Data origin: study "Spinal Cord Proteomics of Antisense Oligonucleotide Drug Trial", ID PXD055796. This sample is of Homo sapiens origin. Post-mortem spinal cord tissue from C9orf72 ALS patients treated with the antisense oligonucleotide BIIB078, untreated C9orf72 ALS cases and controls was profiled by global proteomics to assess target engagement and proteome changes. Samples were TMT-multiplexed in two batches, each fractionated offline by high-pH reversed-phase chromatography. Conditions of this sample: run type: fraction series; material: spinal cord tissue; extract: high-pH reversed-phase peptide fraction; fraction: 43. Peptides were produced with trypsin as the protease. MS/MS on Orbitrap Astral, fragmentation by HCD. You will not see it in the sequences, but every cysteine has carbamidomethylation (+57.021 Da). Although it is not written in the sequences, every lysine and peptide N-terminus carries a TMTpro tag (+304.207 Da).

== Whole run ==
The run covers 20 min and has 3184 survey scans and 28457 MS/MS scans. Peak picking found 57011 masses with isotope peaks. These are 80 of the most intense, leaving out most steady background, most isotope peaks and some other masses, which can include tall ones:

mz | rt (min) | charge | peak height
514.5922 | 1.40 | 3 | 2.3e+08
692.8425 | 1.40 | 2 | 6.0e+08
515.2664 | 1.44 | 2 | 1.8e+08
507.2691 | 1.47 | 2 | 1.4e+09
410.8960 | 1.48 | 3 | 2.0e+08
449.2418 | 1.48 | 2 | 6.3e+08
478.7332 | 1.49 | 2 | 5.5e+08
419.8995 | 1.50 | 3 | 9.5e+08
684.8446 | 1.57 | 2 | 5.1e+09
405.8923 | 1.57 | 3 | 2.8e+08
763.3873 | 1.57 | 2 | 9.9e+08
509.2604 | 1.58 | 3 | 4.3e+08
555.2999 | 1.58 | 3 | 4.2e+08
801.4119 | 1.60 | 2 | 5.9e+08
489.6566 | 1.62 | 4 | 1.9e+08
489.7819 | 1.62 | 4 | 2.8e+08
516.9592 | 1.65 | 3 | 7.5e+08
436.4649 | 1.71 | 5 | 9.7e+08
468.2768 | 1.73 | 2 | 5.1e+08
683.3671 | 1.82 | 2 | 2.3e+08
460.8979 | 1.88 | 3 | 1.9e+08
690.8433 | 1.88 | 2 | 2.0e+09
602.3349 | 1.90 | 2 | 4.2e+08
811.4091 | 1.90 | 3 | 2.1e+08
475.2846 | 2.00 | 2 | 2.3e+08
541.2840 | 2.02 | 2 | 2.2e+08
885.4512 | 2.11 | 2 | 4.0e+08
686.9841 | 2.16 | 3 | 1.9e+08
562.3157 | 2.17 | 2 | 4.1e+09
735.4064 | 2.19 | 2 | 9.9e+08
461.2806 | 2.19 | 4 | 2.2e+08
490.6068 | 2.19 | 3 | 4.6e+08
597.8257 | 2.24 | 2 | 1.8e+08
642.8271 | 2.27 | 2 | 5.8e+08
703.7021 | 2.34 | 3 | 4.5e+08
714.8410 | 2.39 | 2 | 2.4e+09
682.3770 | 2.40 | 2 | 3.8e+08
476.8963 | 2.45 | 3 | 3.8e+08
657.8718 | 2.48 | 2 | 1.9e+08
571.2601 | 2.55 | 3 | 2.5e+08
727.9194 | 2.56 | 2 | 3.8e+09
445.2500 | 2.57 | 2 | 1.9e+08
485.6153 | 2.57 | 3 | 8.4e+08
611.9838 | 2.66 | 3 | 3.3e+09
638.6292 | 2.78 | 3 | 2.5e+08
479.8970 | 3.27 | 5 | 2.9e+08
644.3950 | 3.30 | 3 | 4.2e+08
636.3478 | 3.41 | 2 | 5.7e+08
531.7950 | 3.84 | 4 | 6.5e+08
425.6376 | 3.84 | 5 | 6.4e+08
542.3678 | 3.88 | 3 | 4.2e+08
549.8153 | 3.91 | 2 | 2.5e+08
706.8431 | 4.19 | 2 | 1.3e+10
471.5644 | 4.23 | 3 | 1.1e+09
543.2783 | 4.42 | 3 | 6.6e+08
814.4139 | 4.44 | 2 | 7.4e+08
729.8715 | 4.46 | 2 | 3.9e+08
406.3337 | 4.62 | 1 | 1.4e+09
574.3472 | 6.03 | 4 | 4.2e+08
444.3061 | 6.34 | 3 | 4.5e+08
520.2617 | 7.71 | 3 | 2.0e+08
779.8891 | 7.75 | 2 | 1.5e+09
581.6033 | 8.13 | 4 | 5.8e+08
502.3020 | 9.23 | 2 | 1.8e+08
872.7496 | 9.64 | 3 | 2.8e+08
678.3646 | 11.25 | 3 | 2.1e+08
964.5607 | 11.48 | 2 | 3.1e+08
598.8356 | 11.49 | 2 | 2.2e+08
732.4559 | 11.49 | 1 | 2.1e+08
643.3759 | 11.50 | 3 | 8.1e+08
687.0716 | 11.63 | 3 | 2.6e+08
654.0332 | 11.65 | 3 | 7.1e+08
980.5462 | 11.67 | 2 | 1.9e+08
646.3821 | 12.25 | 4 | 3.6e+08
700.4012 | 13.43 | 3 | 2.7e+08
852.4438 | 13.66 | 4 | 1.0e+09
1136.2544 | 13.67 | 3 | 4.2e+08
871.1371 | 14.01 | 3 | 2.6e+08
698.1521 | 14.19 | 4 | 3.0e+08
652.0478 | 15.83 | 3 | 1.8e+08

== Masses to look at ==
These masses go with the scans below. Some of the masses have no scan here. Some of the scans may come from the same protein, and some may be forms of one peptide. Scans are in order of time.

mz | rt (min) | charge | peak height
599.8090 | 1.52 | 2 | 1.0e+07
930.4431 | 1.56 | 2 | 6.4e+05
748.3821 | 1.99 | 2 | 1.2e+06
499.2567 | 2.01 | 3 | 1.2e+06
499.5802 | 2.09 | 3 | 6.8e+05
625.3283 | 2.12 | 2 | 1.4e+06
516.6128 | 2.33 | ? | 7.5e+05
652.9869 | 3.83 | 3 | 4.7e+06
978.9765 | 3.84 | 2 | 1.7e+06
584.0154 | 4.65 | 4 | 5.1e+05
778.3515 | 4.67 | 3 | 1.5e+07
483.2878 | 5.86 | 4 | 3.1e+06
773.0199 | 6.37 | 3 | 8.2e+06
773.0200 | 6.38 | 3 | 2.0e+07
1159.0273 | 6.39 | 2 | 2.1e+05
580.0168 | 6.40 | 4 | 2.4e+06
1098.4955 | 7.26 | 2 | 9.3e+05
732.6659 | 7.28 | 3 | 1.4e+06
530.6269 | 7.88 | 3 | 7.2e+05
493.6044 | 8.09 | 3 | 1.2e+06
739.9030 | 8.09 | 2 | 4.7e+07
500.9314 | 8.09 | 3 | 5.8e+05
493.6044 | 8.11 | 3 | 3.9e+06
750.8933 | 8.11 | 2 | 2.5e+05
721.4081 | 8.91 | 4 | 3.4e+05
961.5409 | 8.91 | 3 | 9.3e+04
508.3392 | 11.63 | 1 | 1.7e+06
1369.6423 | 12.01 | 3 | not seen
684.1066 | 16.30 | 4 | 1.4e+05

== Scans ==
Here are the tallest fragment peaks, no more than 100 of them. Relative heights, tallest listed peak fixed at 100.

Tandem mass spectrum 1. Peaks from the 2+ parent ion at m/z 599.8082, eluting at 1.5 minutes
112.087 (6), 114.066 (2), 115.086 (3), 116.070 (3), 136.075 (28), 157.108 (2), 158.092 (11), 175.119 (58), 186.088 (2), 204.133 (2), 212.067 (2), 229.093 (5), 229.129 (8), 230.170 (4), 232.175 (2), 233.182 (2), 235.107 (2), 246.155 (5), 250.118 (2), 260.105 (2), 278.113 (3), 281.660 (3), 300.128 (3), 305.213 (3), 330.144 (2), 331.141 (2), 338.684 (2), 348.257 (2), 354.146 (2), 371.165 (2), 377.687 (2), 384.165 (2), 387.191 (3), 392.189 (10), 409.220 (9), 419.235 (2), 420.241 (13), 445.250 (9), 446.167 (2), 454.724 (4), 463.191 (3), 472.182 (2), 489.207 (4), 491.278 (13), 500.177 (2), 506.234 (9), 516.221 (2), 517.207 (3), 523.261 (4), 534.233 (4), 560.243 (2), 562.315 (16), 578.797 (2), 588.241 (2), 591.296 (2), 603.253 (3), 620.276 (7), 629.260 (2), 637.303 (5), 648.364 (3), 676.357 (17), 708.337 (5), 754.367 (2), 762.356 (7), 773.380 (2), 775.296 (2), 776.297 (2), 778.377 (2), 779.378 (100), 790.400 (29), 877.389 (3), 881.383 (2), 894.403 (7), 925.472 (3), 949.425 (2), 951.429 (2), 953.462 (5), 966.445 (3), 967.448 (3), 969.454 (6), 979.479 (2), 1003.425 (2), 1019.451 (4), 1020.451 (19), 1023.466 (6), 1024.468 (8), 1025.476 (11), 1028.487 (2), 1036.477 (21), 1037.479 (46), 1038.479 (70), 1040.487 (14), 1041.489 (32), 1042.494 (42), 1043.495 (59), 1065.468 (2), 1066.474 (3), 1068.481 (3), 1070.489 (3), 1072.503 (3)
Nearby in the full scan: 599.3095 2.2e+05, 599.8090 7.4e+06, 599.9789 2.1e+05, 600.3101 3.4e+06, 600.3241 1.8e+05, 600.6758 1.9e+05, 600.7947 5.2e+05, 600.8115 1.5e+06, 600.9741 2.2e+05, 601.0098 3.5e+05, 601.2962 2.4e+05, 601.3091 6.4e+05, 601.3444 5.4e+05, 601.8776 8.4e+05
Peak identities:
  112.09 immonium R-NH3
  136.08 immonium Y
  157.11 y1-H2O
  158.09 y1-NH3
  175.12 y1
  186.09 int AN
  229.09 int NN
  229.13 y2-NH3
  235.11 int YA
  246.16 y2
  250.12 int NY-CO
  278.11 int NY
  300.13 int ANN
  305.21 cleaved tag
  371.17 int AANN
  392.19 y3-NH3
  409.22 y3
  420.24 b1
  463.19 int ANNY
  491.28 b2
  506.23 y4-NH3
  523.26 y4
  562.32 b3
  591.30 prec-NH3^2
  620.28 y5-NH3
  637.30 y5
  648.36 a4
  676.36 b4
  708.34 y6
  762.36 y7-NH3
  773.38 b5-NH3
  779.38 y7
  790.40 b5
  925.47 a6
  953.46 b6
Putative peptide: DAANNYAR (0.99)
Protein: Tubulin alpha-1B chain (TUBA1B, P68363) (or a close relative)

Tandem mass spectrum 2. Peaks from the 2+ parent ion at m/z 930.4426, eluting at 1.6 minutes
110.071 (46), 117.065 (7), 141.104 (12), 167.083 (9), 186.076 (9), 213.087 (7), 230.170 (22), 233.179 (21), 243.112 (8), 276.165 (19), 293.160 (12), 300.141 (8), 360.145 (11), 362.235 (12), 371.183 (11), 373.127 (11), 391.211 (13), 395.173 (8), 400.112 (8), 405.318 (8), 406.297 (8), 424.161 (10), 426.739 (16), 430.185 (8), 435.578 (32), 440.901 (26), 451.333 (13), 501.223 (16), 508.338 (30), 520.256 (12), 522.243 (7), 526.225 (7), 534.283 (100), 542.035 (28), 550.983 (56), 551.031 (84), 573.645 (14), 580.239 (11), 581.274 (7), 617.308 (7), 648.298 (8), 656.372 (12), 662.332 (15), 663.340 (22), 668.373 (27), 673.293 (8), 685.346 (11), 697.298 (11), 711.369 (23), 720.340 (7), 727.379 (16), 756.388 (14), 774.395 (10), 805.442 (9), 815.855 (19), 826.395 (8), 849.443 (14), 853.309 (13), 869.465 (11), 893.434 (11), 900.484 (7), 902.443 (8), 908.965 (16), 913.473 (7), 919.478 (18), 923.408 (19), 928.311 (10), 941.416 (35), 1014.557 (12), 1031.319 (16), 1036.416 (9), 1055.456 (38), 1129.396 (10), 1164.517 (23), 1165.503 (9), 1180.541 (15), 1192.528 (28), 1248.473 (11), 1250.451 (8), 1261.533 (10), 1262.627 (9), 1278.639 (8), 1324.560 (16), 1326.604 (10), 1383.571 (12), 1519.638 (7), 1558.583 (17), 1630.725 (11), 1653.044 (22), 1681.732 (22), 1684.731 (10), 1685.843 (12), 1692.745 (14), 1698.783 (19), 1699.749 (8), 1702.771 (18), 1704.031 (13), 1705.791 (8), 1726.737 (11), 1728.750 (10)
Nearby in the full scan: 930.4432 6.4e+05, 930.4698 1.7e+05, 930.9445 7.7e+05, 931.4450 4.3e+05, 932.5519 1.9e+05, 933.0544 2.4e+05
Peak identities:
  110.07 immonium H
  362.24 b1
  508.34 y2
  534.28 b3
  663.34 b4
  668.37 y3
  805.44 y4
  826.40 b5
  902.44 y5-NH3
  919.48 y5
  923.41 b6-H2O
  941.42 b6
  1055.46 b7
  1164.52 a8
  1180.54 y7-NH3
  1192.53 b8
  1326.60 y8
Putative peptide: GGDEYDNHCGK (0.99)
Protein: Cation-dependent mannose-6-phosphate receptor (M6PR, P20645)

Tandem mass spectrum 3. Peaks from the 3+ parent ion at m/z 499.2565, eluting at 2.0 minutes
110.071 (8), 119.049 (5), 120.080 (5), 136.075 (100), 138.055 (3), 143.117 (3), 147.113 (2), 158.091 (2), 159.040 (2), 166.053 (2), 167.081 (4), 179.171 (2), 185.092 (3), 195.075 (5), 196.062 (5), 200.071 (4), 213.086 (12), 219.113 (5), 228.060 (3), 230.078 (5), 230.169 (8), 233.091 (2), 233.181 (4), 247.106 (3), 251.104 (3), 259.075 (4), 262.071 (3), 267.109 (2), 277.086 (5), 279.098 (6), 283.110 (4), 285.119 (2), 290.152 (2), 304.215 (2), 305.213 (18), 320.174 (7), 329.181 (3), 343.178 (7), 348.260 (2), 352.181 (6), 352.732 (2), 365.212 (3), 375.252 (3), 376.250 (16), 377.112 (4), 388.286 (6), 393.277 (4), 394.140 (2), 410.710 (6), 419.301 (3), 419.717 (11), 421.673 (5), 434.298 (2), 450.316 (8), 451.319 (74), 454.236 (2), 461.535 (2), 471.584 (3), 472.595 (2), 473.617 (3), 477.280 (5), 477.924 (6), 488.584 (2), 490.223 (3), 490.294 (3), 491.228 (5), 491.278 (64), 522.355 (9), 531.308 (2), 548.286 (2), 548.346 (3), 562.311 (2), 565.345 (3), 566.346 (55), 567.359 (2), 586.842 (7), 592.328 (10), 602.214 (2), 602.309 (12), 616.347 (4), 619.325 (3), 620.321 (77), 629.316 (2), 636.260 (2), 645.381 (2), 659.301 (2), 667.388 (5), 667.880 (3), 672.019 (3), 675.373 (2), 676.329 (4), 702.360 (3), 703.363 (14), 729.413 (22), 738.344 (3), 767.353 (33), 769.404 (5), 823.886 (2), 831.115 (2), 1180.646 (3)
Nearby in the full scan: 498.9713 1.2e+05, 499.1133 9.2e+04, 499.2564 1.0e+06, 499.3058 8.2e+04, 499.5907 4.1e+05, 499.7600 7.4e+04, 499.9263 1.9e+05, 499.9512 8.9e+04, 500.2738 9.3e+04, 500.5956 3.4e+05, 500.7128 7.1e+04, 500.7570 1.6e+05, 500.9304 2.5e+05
Peak identities:
  136.08 immonium Y
  251.10 int YD-CO
  259.08 int EM[+15.9949]-H2O
  277.09 int EM[+15.9949]
  279.10 int YD
  305.21 cleaved tag
  348.26 a1
  365.21 y3^2
  376.25 b1
  434.30 y1-NH3
  451.32 y1
  477.92 prec-CH4SO^3
  491.28 b2
  566.35 y2
  592.33 a3
  602.31 b3-H2O
  620.32 b3
  729.41 y3
  767.35 b4
Putative peptide: ADEM[+15.9949]YDK (0.95)
Protein: Mitochondrial import receptor subunit TOM70 (TOMM70, O94826)

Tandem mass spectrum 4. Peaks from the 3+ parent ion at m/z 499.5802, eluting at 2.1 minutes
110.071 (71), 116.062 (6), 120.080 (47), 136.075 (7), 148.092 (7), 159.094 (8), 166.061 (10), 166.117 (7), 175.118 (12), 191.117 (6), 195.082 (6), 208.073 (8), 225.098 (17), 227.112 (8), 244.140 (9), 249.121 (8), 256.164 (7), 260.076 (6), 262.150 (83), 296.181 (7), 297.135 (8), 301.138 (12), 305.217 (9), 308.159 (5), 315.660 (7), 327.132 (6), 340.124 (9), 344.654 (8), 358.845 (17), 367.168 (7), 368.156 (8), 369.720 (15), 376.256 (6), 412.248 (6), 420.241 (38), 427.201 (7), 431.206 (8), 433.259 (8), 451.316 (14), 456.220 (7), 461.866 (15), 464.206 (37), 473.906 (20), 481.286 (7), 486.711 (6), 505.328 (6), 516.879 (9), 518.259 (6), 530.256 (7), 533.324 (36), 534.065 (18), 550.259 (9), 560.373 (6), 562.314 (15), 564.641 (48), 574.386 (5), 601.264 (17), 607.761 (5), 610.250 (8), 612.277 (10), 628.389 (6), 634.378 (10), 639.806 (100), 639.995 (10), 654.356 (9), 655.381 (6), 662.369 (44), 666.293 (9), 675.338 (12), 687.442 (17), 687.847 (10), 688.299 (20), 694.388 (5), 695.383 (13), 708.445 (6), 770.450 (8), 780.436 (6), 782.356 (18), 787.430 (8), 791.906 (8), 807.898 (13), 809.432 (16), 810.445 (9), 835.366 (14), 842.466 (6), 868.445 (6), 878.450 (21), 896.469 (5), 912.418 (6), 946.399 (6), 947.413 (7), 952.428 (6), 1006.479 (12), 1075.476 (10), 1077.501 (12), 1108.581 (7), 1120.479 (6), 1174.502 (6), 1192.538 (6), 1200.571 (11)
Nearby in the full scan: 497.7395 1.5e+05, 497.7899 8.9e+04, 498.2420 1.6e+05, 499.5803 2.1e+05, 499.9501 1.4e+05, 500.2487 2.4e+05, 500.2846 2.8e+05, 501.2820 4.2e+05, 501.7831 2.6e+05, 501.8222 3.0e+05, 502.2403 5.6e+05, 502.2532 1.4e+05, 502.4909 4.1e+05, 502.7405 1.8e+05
Peak identities:
  110.07 immonium H
  120.08 immonium F
  175.12 y1
  244.14 y2-H2O
  262.15 y2
  301.14 y5^2
  340.12 int HSD
  344.65 y6^2
  420.24 b1
  464.21 y4
  505.33 a2
  530.26 y9-H2O^2
  533.32 b2
  601.26 y5
  634.38 a3
  662.37 b3
  688.30 y6
  809.43 b4
  835.37 y7
  878.45 b5-H2O
  896.47 b5
  946.40 y8-H2O
  1077.50 y9
Putative peptide: DLEFSHSDSR (0.99)
Protein: SURP and G-patch domain-containing protein 2 (SUGP2, Q8IX01)

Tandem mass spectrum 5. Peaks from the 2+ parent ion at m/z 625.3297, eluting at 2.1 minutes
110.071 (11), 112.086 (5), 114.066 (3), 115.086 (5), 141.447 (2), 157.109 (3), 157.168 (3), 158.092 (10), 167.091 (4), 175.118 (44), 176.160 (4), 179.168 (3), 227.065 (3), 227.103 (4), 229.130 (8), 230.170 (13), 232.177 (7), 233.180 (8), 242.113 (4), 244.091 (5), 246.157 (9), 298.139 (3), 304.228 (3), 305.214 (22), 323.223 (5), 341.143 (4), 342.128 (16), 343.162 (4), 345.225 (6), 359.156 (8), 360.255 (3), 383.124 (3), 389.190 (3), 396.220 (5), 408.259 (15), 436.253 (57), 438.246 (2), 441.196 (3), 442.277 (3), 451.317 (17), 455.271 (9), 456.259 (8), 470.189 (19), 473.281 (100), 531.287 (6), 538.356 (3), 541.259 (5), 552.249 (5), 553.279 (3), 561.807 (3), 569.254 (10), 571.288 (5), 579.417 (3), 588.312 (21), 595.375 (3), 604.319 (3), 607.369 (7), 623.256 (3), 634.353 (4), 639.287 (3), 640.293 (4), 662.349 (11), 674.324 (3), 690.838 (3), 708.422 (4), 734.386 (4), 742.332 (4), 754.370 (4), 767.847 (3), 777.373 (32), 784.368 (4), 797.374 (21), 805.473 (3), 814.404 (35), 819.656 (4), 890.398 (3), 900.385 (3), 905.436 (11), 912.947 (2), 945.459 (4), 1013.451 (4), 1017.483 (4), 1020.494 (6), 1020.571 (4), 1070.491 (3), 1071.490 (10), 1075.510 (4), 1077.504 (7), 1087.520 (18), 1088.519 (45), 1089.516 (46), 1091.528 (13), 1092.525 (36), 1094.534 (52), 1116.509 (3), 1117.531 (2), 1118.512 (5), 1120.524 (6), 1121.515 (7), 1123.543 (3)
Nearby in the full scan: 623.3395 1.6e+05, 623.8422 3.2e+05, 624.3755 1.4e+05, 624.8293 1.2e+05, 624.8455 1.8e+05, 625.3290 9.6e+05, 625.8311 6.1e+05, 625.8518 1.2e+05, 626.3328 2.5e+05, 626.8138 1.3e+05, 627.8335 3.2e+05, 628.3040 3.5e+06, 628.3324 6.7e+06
Peak identities:
  112.09 immonium R-NH3
  157.11 y1-H2O
  158.09 y1-NH3
  175.12 y1
  229.13 y2-NH3
  246.16 y2
  305.21 cleaved tag
  342.13 int PED
  343.16 int DQV
  345.23 y3
  408.26 a1
  436.25 b1
  455.27 y4-H2O
  456.26 y4-NH3
  470.19 int PEDQ
  473.28 y4
  569.25 int PEDQV
  571.29 y5-NH3
  588.31 y5
  634.35 a3
  640.29 int PEDQVA
  662.35 b3
  777.37 b4
  797.37 y7-NH3
  814.40 y7
  905.44 b5
Putative peptide: MPEDQVAR (0.99)
Protein: Neurofascin (NFASC, O94856)

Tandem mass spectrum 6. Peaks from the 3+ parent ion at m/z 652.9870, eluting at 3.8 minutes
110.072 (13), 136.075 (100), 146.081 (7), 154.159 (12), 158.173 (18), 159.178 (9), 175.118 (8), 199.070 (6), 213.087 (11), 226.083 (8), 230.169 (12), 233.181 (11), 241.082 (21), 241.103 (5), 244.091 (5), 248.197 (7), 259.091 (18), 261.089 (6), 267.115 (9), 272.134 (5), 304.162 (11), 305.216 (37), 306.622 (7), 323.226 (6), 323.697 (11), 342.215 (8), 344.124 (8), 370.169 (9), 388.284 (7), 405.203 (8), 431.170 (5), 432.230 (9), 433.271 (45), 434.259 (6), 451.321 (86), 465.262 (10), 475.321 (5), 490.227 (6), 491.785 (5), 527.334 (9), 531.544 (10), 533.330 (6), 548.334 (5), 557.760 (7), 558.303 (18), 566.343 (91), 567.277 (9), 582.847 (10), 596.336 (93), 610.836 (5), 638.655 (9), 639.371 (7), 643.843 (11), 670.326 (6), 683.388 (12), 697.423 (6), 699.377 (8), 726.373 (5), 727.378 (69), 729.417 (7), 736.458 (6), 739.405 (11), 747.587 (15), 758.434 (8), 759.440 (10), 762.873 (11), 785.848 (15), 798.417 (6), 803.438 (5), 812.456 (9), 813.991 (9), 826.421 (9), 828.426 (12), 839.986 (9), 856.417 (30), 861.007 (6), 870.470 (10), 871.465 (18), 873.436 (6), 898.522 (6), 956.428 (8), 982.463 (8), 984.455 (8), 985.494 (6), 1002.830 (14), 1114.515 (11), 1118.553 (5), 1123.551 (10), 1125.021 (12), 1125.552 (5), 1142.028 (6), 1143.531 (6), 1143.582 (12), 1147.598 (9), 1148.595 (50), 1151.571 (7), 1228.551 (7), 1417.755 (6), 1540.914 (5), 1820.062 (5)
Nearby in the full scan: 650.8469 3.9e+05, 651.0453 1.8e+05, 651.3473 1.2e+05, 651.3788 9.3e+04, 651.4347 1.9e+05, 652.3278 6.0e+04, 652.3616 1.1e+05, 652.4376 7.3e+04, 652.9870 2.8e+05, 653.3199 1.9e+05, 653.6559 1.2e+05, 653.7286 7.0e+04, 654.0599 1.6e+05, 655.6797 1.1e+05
Peak identities:
  136.08 immonium Y
  226.08 int EN-H2O
  241.08 int EE-H2O
  244.09 int EN
  259.09 int EE
  261.09 int ME
  305.22 cleaved tag
  433.27 b1
  451.32 y1
  548.33 y2-H2O
  566.34 y2
  596.34 b2
  699.38 a3
  727.38 b3
  729.42 y3
  826.42 y4-NH3
  828.43 a4
  856.42 b4
  1114.52 b6
  1228.55 b7
Putative peptide: QYMEEENYDK (0.99)
Protein: Mitochondrial import receptor subunit TOM70 (TOMM70, O94826)

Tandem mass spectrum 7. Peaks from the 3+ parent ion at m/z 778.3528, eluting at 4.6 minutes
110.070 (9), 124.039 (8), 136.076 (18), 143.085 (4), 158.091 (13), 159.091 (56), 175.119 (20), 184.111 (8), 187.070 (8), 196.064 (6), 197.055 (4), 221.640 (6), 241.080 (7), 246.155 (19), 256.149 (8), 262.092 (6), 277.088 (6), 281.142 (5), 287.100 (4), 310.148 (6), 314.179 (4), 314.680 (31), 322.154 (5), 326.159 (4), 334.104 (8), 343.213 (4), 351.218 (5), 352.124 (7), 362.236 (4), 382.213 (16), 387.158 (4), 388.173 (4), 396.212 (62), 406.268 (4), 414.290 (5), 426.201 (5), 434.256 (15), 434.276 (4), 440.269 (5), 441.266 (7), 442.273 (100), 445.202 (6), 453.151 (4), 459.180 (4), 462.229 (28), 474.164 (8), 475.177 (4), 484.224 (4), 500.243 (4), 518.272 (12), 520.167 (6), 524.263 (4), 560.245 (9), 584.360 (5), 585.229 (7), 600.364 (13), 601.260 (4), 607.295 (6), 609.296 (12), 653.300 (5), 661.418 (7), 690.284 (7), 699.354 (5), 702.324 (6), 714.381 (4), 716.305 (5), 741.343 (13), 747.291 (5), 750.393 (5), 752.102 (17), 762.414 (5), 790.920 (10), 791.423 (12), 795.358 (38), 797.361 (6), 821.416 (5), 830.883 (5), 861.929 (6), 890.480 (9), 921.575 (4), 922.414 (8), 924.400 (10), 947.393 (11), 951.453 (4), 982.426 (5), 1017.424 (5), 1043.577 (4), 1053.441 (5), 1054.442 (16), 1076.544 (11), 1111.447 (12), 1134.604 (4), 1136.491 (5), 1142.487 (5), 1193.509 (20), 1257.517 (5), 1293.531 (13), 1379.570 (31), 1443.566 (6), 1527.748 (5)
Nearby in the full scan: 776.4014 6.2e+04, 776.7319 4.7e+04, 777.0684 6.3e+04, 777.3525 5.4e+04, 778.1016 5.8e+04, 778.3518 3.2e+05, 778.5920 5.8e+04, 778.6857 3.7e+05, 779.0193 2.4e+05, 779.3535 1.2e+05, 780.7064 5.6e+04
Peak identities:
  110.07 immonium H
  136.08 immonium Y
  158.09 y1-NH3
  159.09 immonium W
  175.12 y1
  187.07 int GE
  221.64 b1^2
  246.16 y2
  314.68 b2^2
  334.10 int EGM[+15.9949]
  396.21 b3^2
  442.27 b1
  445.20 y4-NH3
  462.23 y4
  600.36 a2
  609.30 y5
  791.42 b3
  795.36 y7
  890.48 b4
  924.40 y8
  1053.44 y9
  1076.54 b6
  1193.51 y11-CH4SO
  1257.52 y11
  1379.57 y13-CH4SO
  1443.57 y13
Putative peptide: HWYVGEGM[+15.9949]EEGEFSEAR (0.99)
Protein: Tubulin alpha-1B chain (TUBA1B, P68363) (or a close relative)

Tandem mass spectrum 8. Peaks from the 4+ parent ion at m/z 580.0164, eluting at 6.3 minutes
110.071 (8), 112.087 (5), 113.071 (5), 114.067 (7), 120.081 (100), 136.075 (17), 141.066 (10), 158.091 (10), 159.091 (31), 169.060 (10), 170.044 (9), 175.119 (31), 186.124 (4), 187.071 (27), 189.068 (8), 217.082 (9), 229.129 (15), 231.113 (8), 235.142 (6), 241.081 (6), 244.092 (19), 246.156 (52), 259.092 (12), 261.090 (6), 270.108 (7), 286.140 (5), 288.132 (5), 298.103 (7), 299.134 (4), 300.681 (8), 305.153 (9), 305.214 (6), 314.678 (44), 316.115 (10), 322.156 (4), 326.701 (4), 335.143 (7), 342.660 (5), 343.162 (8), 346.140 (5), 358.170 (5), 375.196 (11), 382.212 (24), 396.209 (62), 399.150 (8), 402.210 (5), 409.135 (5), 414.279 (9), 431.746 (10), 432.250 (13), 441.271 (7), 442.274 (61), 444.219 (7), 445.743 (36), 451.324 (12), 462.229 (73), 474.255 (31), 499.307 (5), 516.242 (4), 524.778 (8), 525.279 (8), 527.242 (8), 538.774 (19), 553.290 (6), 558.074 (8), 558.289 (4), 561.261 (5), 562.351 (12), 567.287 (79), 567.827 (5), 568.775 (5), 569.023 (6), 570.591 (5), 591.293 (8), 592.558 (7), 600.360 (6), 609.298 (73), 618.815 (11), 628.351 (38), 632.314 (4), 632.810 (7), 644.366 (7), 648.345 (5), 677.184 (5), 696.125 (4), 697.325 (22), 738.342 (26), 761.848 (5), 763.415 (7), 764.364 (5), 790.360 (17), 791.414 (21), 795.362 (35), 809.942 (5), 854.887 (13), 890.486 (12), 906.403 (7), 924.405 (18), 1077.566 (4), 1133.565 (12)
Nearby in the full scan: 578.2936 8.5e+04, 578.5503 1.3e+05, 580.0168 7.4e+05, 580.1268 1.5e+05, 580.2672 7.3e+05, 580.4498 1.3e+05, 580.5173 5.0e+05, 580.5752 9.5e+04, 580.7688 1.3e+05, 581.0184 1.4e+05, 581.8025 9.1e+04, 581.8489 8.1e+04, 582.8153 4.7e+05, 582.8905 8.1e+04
Compared with scan 7, this peptide measures about 16.00 Da lighter. Shared peaks include scan 7's b3^2, b4, y1, y2, y4, y5, y7 and y8.
Peak identities:
  110.07 immonium H
  112.09 immonium R-NH3
  120.08 immonium F
  136.08 immonium Y
  158.09 y1-NH3
  159.09 immonium W
  169.06 int GE-H2O
  175.12 y1
  187.07 int GE
  189.07 int GM
  217.08 int SE
  229.13 y2-NH3
  241.08 int EE-H2O
  244.09 int GEG
  246.16 y2
  259.09 int EE
  261.09 int ME
  286.14 int VGE
  298.10 int EEG-H2O
  305.15 y5^2
  305.21 cleaved tag
  314.68 b2^2
  316.12 int EEG
  343.16 int VGEG
  358.17 y3-NH3
  375.20 y3
  396.21 b3^2
  414.28 a1
  442.27 b1
  444.22 y4-H2O
  445.74 b4^2
  462.23 y4
  474.26 b5^2
  538.77 b6^2
  558.29 b7-H2O^2
  567.29 b7^2
  591.29 y5-H2O
  600.36 a2
  609.30 y5
  628.35 b2
  632.81 b8^2
  697.33 b9^2
  738.34 y6
  761.85 b10^2
  763.42 a3
  790.36 b11^2
  791.41 b3
  795.36 y7
  854.89 b12^2
  890.49 b4
  906.40 y8-H2O
  924.41 y8
  1133.57 b7
Putative peptide: HWYVGEGMEEGEFSEAR (0.99)
Protein: Tubulin alpha-1B chain (TUBA1B, P68363) (or a close relative)

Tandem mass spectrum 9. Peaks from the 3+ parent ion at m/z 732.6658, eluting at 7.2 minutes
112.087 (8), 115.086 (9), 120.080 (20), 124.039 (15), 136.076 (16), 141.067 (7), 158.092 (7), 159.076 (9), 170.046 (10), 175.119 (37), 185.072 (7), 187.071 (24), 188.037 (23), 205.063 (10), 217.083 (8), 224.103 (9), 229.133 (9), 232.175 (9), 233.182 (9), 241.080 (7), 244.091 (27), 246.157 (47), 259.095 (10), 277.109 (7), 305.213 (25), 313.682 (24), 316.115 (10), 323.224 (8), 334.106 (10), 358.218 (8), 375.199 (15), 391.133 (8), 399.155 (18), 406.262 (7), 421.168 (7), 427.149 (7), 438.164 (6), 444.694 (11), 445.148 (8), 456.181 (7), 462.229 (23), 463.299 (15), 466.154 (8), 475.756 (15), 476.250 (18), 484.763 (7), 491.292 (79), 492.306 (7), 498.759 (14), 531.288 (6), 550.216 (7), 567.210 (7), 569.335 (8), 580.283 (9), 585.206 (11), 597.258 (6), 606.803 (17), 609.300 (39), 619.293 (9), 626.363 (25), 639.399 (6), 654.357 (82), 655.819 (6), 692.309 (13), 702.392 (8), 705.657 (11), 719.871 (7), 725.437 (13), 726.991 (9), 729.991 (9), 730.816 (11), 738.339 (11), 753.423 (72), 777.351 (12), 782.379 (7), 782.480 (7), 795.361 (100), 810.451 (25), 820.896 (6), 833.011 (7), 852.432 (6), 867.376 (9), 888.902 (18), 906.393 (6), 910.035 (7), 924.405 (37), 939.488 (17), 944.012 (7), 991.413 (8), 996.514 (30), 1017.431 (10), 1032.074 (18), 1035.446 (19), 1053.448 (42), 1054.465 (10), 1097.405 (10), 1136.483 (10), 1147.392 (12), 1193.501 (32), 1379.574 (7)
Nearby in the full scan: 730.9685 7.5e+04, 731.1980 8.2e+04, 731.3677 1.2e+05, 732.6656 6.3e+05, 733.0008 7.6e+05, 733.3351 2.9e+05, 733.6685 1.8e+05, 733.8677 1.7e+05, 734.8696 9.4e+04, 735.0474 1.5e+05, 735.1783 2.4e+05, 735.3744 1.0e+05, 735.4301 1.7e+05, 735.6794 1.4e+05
Compared with scan 7, the neutral mass is about 137.06 Da lighter. Recurring here: scan 7's y1, y2, y4, y5, y7, y8 and y9. Moved by the same mass: that scan's b3 to 654.36 (b2 here), b4 to 753.42 (b3 here), b6 to 939.49 (b5 here).
Peak identities:
  112.09 immonium R-NH3
  120.08 immonium F
  136.08 immonium Y
  158.09 y1-NH3
  159.08 int GE-CO
  175.12 y1
  187.07 int GE
  205.06 int GM[+15.9949]
  217.08 int SE
  229.13 y2-NH3
  241.08 int EE-H2O
  244.09 int GEG
  246.16 y2
  259.10 int EE
  305.21 cleaved tag
  316.12 int EEG
  334.11 int EGM[+15.9949]
  375.20 y3
  462.23 y4
  463.30 a1
  491.29 b1
  609.30 y5
  626.36 a2
  654.36 b2
  725.44 a3
  726.99 prec-NH3^3
  738.34 y6
  753.42 b3
  777.35 y7-H2O
  795.36 y7
  810.45 b4
  906.39 y8-H2O
  924.41 y8
  939.49 b5
  996.51 b6
  1035.45 y9-H2O
  1053.45 y9
  1136.48 y10-CH4SO
  1193.50 y11-CH4SO
  1379.57 y13-CH4SO
Putative peptide: WYVGEGM[+15.9949]EEGEFSEAR (0.99)
Protein: Tubulin alpha-1B chain (TUBA1B, P68363) (or a close relative)

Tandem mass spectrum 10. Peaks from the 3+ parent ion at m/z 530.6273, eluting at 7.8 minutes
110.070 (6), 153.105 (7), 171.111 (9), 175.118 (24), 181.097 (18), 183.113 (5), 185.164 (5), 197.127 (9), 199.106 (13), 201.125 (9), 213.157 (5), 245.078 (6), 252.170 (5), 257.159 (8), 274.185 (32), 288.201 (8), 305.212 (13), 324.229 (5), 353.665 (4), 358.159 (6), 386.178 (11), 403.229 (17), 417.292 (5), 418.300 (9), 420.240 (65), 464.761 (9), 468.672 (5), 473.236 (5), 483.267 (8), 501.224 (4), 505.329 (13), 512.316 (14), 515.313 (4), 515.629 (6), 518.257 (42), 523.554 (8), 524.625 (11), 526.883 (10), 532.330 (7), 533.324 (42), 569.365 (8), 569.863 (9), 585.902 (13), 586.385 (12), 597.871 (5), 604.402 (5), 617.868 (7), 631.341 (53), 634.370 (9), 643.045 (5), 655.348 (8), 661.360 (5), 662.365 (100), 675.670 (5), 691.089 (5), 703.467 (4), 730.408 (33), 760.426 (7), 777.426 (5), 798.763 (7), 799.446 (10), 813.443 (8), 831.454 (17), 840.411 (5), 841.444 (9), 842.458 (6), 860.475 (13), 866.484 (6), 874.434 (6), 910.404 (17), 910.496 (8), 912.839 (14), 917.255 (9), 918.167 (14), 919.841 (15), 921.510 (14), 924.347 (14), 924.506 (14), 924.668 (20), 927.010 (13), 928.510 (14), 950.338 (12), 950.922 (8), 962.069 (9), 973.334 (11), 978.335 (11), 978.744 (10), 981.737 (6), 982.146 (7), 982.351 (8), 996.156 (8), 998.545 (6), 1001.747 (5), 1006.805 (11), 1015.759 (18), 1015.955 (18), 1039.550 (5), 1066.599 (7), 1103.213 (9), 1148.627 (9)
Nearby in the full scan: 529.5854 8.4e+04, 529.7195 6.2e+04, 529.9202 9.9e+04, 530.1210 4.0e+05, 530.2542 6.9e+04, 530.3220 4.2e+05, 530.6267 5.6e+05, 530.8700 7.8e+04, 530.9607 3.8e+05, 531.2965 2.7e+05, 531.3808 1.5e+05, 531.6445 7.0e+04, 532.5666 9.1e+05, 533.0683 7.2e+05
Peak identities:
  171.11 int PT-CO
  175.12 y1
  181.10 int PT-H2O
  183.11 int TV-H2O
  185.16 int VI-CO
  199.11 int PT
  201.13 int TV
  213.16 int VI
  245.08 int DE
  257.16 y2-NH3
  274.19 y2
  305.21 cleaved tag
  358.16 int IDE
  403.23 y3
  420.24 b1
  464.76 y8^2
  501.22 y4-NH3
  505.33 a2
  515.31 b2-H2O
  518.26 y4
  524.63 prec-H2O^3
  533.32 b2
  631.34 y5
  634.37 a3
  662.37 b3
  730.41 y6
  813.44 y7-H2O
  831.45 y7
  842.46 b5-H2O
  860.48 b5
  910.50 y8-H2O
  928.51 y8
  1039.55 y9-H2O
Putative peptide: DLEPTVIDEVR (0.99)
Protein: Tubulin alpha-1B chain (TUBA1B, P68363) (or a close relative)

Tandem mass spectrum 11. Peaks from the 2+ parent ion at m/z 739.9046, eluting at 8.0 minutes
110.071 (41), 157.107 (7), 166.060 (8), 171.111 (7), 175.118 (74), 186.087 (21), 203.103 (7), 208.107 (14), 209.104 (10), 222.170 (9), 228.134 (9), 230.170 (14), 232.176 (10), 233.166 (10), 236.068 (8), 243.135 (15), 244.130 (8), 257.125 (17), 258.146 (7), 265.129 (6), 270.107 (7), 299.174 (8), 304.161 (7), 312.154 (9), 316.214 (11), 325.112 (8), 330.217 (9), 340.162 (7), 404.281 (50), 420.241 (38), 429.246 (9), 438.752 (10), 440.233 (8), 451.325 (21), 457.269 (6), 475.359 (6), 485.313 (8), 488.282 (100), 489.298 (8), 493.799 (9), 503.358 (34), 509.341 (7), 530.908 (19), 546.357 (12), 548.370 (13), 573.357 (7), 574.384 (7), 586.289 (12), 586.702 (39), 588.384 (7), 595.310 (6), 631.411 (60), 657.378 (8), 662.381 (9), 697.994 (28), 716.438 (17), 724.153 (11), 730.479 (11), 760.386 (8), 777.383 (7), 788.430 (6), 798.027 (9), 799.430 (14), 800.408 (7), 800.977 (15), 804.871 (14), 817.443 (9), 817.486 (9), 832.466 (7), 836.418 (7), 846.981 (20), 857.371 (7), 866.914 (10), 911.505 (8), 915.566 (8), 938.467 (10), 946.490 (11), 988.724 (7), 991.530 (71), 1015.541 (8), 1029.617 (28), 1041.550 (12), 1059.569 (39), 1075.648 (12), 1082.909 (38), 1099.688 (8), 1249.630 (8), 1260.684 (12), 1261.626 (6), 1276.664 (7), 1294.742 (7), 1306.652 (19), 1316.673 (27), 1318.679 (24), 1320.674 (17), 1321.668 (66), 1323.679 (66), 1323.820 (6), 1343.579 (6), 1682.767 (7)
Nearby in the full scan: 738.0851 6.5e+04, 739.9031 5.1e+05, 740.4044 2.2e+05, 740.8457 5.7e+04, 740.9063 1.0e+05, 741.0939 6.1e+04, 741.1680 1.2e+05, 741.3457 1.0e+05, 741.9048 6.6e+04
Peak identities:
  157.11 y1-H2O
  175.12 y1
  304.16 y2
  420.24 b1
  457.27 int LELT
  488.28 y4
  586.29 y5-NH3
  799.43 y7-H2O
  800.41 y7-NH3
  817.44 y7
  946.49 y8
  991.53 b6
  1041.55 y9-H2O
  1059.57 y9
Putative peptide: DLELTDLAER (0.98)
Protein: Neurofascin (NFASC, O94856)

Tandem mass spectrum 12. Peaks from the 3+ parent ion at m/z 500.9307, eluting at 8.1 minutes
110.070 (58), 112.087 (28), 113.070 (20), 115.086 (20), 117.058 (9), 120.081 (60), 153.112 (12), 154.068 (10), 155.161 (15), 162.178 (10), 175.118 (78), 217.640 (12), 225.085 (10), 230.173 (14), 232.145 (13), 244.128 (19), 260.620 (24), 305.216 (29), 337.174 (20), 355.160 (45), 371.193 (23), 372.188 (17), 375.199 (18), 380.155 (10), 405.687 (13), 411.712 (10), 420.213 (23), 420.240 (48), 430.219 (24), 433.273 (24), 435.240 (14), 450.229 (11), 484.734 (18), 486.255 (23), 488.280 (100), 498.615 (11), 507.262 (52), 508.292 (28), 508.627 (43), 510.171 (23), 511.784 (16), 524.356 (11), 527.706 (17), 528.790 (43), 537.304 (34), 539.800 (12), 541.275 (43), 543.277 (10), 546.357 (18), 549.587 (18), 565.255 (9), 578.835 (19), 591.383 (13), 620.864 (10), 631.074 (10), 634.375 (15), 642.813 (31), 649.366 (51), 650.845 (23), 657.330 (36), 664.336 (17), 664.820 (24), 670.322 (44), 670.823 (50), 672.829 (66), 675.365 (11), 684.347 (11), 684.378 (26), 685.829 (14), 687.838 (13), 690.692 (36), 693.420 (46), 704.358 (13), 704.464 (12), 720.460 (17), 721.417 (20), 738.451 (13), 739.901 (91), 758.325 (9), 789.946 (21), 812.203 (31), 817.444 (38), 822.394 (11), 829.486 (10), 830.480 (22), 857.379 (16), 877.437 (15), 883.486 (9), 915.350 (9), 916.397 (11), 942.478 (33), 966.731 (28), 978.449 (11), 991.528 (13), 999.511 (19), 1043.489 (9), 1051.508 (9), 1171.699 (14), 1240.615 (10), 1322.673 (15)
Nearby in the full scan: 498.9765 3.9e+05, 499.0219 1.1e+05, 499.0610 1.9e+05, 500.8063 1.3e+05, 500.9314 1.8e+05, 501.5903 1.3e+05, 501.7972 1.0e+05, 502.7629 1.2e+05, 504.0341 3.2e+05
Against scan 11, the neutral mass is about 21.98 Da heavier. The peaks in common include that scan's b1, y1, y4 and y7.
Peak identities:
  112.09 immonium R-NH3
  175.12 y1
  375.20 y3
  420.24 b1
  484.73 y8^2
  488.28 y4
  541.28 y9^2
  684.35 b3
  704.36 y6
  817.44 y7
Putative peptide: DLELTDLAER with a sodium ion in place of a proton (+21.982 Da); the site is not settled (0.90)
Protein: Neurofascin (NFASC, O94856)

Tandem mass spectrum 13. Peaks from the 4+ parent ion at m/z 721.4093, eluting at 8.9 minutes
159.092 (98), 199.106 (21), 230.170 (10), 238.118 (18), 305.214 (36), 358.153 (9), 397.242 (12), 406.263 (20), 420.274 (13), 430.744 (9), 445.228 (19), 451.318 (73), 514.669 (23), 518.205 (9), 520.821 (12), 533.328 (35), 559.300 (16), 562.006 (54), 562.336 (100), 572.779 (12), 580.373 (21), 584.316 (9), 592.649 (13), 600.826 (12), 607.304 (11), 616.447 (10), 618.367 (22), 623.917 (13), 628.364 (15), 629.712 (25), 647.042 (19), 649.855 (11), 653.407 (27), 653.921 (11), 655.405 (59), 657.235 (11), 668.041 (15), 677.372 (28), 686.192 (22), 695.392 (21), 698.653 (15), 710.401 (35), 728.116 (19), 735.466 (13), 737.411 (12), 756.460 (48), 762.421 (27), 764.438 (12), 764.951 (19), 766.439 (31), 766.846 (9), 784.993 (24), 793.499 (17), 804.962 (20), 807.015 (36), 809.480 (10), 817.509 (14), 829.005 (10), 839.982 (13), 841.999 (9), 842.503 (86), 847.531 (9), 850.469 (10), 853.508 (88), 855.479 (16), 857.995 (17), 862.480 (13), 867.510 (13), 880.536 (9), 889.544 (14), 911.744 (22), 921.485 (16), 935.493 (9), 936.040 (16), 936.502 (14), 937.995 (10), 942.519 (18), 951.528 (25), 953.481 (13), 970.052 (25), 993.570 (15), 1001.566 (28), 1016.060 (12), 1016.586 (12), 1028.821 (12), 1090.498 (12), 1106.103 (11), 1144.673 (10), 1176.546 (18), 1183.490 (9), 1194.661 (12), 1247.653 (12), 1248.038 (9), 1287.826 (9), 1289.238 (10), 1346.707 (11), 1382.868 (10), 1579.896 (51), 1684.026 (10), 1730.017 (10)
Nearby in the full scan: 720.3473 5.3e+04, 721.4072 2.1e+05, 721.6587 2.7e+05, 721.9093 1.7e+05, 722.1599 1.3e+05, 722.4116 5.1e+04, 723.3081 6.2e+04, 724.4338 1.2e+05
Peak identities:
  159.09 immonium W
  305.21 cleaved tag
  406.26 b1
  451.32 y1
  562.01 b9^3
  562.34 b9^3 isotope
  653.41 b6-NH3^2
  655.41 y3
  677.37 b11^3
  735.47 b7^2
  756.46 y4
  762.42 b14^3
  784.99 b8^2
  842.50 b9^2
  853.51 y5
  1106.10 b13-NH3^2
  1684.03 b9
Putative peptide: TKRSIQFVDWCPTGFK (0.85)
Protein: Tubulin alpha-1B chain (TUBA1B, P68363) (or a close relative)

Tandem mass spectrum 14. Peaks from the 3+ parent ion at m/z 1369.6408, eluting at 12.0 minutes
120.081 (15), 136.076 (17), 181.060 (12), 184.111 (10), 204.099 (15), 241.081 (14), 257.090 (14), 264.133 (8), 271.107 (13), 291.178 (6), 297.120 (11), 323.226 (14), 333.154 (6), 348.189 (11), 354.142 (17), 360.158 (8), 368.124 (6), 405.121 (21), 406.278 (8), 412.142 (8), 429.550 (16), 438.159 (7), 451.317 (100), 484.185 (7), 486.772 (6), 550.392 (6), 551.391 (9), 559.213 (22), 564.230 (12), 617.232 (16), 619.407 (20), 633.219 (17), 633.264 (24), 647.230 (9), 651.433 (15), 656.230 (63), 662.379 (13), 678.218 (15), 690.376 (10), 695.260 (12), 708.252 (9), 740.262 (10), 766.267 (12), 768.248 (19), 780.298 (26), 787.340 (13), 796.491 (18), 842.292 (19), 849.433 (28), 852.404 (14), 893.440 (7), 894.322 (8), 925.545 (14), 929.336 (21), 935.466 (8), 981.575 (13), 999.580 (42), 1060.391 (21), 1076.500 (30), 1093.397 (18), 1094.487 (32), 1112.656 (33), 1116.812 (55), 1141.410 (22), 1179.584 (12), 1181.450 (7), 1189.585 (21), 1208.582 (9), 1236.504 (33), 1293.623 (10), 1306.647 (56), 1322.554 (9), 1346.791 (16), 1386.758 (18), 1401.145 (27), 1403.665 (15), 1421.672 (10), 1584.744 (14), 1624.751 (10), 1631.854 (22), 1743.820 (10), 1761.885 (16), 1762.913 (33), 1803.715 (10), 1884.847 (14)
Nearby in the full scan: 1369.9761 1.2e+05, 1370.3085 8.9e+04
Peak identities:
  120.08 immonium F
  136.08 immonium Y
  333.15 int GQF
  348.19 int SFI
  451.32 y1
  550.39 y2
  651.43 y3
  662.38 a3
  690.38 b3
  796.49 y4-H2O
  925.55 y5-NH3
  981.58 y6-H2O
  999.58 y6
  1076.50 b7-H2O
  1094.49 b7
  1112.66 y7
  1189.59 b8-H2O
  1306.65 b9
  1386.76 y10-NH3
  1401.15 y23^2
  1403.67 b10-H2O
  1421.67 b10
  1584.74 b11
  1624.75 b12-NH3
  1761.89 y13
  1884.85 b15
Putative peptide: QQESDDSLVDYGEGGEGQFNEDGSFIGQYTVK (0.90)
Protein: Neurofascin (NFASC, O94856)

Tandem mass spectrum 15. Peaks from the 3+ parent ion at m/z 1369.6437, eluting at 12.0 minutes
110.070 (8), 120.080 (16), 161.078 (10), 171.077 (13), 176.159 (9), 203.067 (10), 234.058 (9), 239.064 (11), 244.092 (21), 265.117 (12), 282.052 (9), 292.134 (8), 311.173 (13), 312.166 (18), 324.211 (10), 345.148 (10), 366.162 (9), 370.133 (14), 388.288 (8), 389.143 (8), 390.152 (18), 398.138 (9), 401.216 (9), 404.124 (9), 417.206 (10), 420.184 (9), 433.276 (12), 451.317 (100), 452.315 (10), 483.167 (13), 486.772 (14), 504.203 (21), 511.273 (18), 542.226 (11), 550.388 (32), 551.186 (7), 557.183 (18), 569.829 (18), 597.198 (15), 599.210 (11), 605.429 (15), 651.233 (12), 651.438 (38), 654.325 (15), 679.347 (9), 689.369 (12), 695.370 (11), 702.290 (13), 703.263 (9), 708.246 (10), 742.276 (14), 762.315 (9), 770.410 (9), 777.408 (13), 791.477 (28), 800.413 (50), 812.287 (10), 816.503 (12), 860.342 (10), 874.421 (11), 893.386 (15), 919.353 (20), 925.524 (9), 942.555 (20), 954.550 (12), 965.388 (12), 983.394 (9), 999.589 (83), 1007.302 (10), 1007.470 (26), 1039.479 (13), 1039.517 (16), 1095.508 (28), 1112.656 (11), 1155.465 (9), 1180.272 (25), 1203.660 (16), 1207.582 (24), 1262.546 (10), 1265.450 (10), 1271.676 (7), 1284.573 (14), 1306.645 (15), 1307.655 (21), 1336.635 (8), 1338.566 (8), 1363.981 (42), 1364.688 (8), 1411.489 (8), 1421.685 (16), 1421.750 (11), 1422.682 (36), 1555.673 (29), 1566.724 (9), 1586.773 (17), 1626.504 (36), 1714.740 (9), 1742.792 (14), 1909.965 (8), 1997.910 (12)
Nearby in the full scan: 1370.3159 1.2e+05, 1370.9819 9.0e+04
The same precursor as scan 14 and at about the same time. Recurring here: scan 14's b9, b10, y1, y2, y3, y6 and y7.
Peak identities:
  120.08 immonium F
  244.09 int GEG
  433.28 b1
  451.32 y1
  550.39 y2
  651.44 y3
  777.41 b4
  874.42 b5-H2O
  925.52 y5-NH3
  942.56 y5
  999.59 y6
  1007.47 b6
  1112.66 y7
  1207.58 b8
  1306.65 b9
  1307.66 b9 isotope
  1363.98 prec-NH3^3
  1421.69 b10
  1566.72 b11-H2O
Putative peptide: QQESDDSLVDYGEGGEGQFNEDGSFIGQYTVK (0.90)
Protein: Neurofascin (NFASC, O94856)

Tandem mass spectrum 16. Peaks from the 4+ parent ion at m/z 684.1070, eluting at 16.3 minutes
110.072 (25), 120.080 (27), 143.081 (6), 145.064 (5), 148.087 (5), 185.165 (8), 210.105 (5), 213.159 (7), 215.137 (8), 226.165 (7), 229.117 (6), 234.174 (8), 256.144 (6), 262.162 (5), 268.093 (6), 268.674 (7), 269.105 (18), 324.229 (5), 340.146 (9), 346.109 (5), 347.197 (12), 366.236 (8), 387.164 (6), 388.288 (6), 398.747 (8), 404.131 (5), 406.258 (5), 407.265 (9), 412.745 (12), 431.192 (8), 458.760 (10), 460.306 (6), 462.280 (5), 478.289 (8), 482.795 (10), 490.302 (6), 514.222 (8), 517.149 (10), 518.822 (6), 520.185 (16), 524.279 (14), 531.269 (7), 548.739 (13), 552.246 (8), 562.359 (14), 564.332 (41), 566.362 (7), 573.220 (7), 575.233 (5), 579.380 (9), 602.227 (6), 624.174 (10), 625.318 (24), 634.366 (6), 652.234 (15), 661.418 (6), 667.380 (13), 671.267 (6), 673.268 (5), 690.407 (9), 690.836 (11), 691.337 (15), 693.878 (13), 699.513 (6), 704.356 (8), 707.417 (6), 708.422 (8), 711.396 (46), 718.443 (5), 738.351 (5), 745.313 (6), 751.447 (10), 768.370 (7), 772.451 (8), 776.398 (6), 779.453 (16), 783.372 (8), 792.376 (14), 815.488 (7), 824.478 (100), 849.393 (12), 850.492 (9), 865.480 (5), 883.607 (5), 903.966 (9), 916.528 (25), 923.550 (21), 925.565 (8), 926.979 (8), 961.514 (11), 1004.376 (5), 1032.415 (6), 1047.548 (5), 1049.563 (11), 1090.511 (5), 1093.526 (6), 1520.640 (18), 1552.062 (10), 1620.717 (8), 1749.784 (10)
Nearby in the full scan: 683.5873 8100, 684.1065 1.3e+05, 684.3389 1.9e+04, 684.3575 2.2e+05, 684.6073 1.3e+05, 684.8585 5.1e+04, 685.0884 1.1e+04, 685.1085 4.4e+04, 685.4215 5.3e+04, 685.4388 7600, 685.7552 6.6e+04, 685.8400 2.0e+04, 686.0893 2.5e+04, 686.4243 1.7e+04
Peak identities:
  110.07 immonium H
  120.08 immonium F
  185.17 int IV-CO
  213.16 int IV
  226.17 y1^2
  229.12 int ID
  269.11 int MH
  406.26 b1
  431.19 int IDAM
  458.76 y5^2
  524.28 y6^2
  562.36 y2-NH3
  564.33 b3
  579.38 y2
  625.32 y8^2
  690.41 y3-H2O
  690.84 y9^2
  691.34 y9^2 isotope
  708.42 y3
  711.40 b4
  779.45 y4
  783.37 y11-NH3^2
  824.48 b5
  849.39 y12^2
  916.53 y5
  923.55 b6
  1047.55 y6
Putative peptide: TGTFIVIDAMMAMMHAEQK (0.99)
Protein: Receptor-type tyrosine-protein phosphatase epsilon (PTPRE, P23469)

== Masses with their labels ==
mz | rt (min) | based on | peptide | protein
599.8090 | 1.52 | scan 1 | DAANNYAR | TUBA1B (or a close relative)
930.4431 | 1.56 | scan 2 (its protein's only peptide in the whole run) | GGDEYDNHCGK | M6PR (rests on one peptide)
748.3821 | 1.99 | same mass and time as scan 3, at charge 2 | ADEM[+15.9949]YDK | TOMM70
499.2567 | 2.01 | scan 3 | ADEM[+15.9949]YDK | TOMM70
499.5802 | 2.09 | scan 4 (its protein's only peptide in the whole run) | DLEFSHSDSR | SUGP2 (rests on one peptide)
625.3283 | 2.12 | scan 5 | MPEDQVAR | NFASC
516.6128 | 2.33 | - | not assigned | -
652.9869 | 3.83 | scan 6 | QYMEEENYDK | TOMM70
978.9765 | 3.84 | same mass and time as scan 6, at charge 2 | QYMEEENYDK | TOMM70
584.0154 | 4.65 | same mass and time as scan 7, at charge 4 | HWYVGEGM[+15.9949]EEGEFSEAR | TUBA1B (or a close relative)
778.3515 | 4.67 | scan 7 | HWYVGEGM[+15.9949]EEGEFSEAR | TUBA1B (or a close relative)
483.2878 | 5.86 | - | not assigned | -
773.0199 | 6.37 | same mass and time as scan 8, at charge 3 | HWYVGEGMEEGEFSEAR | TUBA1B (or a close relative)
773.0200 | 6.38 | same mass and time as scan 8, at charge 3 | HWYVGEGMEEGEFSEAR | TUBA1B (or a close relative)
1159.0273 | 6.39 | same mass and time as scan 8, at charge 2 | HWYVGEGMEEGEFSEAR | TUBA1B (or a close relative)
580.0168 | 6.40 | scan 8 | HWYVGEGMEEGEFSEAR | TUBA1B (or a close relative)
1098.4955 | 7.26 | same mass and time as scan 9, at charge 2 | WYVGEGM[+15.9949]EEGEFSEAR | TUBA1B (or a close relative)
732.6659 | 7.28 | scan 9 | WYVGEGM[+15.9949]EEGEFSEAR | TUBA1B (or a close relative)
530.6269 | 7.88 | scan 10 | DLEPTVIDEVR | TUBA1B (or a close relative)
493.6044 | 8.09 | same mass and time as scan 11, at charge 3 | DLELTDLAER | NFASC
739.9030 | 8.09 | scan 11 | DLELTDLAER | NFASC
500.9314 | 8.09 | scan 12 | DLELTDLAER with a sodium ion in place of a proton (+21.982 Da); the site is not settled | NFASC
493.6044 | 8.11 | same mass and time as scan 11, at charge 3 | DLELTDLAER | NFASC
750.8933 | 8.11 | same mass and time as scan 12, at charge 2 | DLELTDLAER plus a sodium ion in place of a proton (+21.982 Da), site not determined | NFASC
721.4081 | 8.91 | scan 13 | TKRSIQFVDWCPTGFK | TUBA1B (or a close relative)
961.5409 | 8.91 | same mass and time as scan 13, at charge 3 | TKRSIQFVDWCPTGFK | TUBA1B (or a close relative)
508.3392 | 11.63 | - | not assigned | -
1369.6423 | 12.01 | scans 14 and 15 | QQESDDSLVDYGEGGEGQFNEDGSFIGQYTVK | NFASC
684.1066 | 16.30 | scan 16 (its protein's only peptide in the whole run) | TGTFIVIDAMMAMMHAEQK | PTPRE (rests on one peptide)

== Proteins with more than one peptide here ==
- Scans 1, 7, 8, 9, 10 and 13: 5 peptides of Tubulin alpha-1B chain (TUBA1B, P68363). These scans cover residues 69-79, 98-105, 337-352 and 406-422 of its 451 residues. Each could also come from a close relative.
- Scans 3 and 6: 2 peptides of Mitochondrial import receptor subunit TOM70 (TOMM70, O94826). These scans cover residues 303-312 and 495-501 of its 608 residues.
- Scans 5, 11, 12, 14 and 15: 3 peptides of Neurofascin (NFASC, O94856). These scans cover residues 527-534, 633-642 and 1291-1322 of its 1347 residues.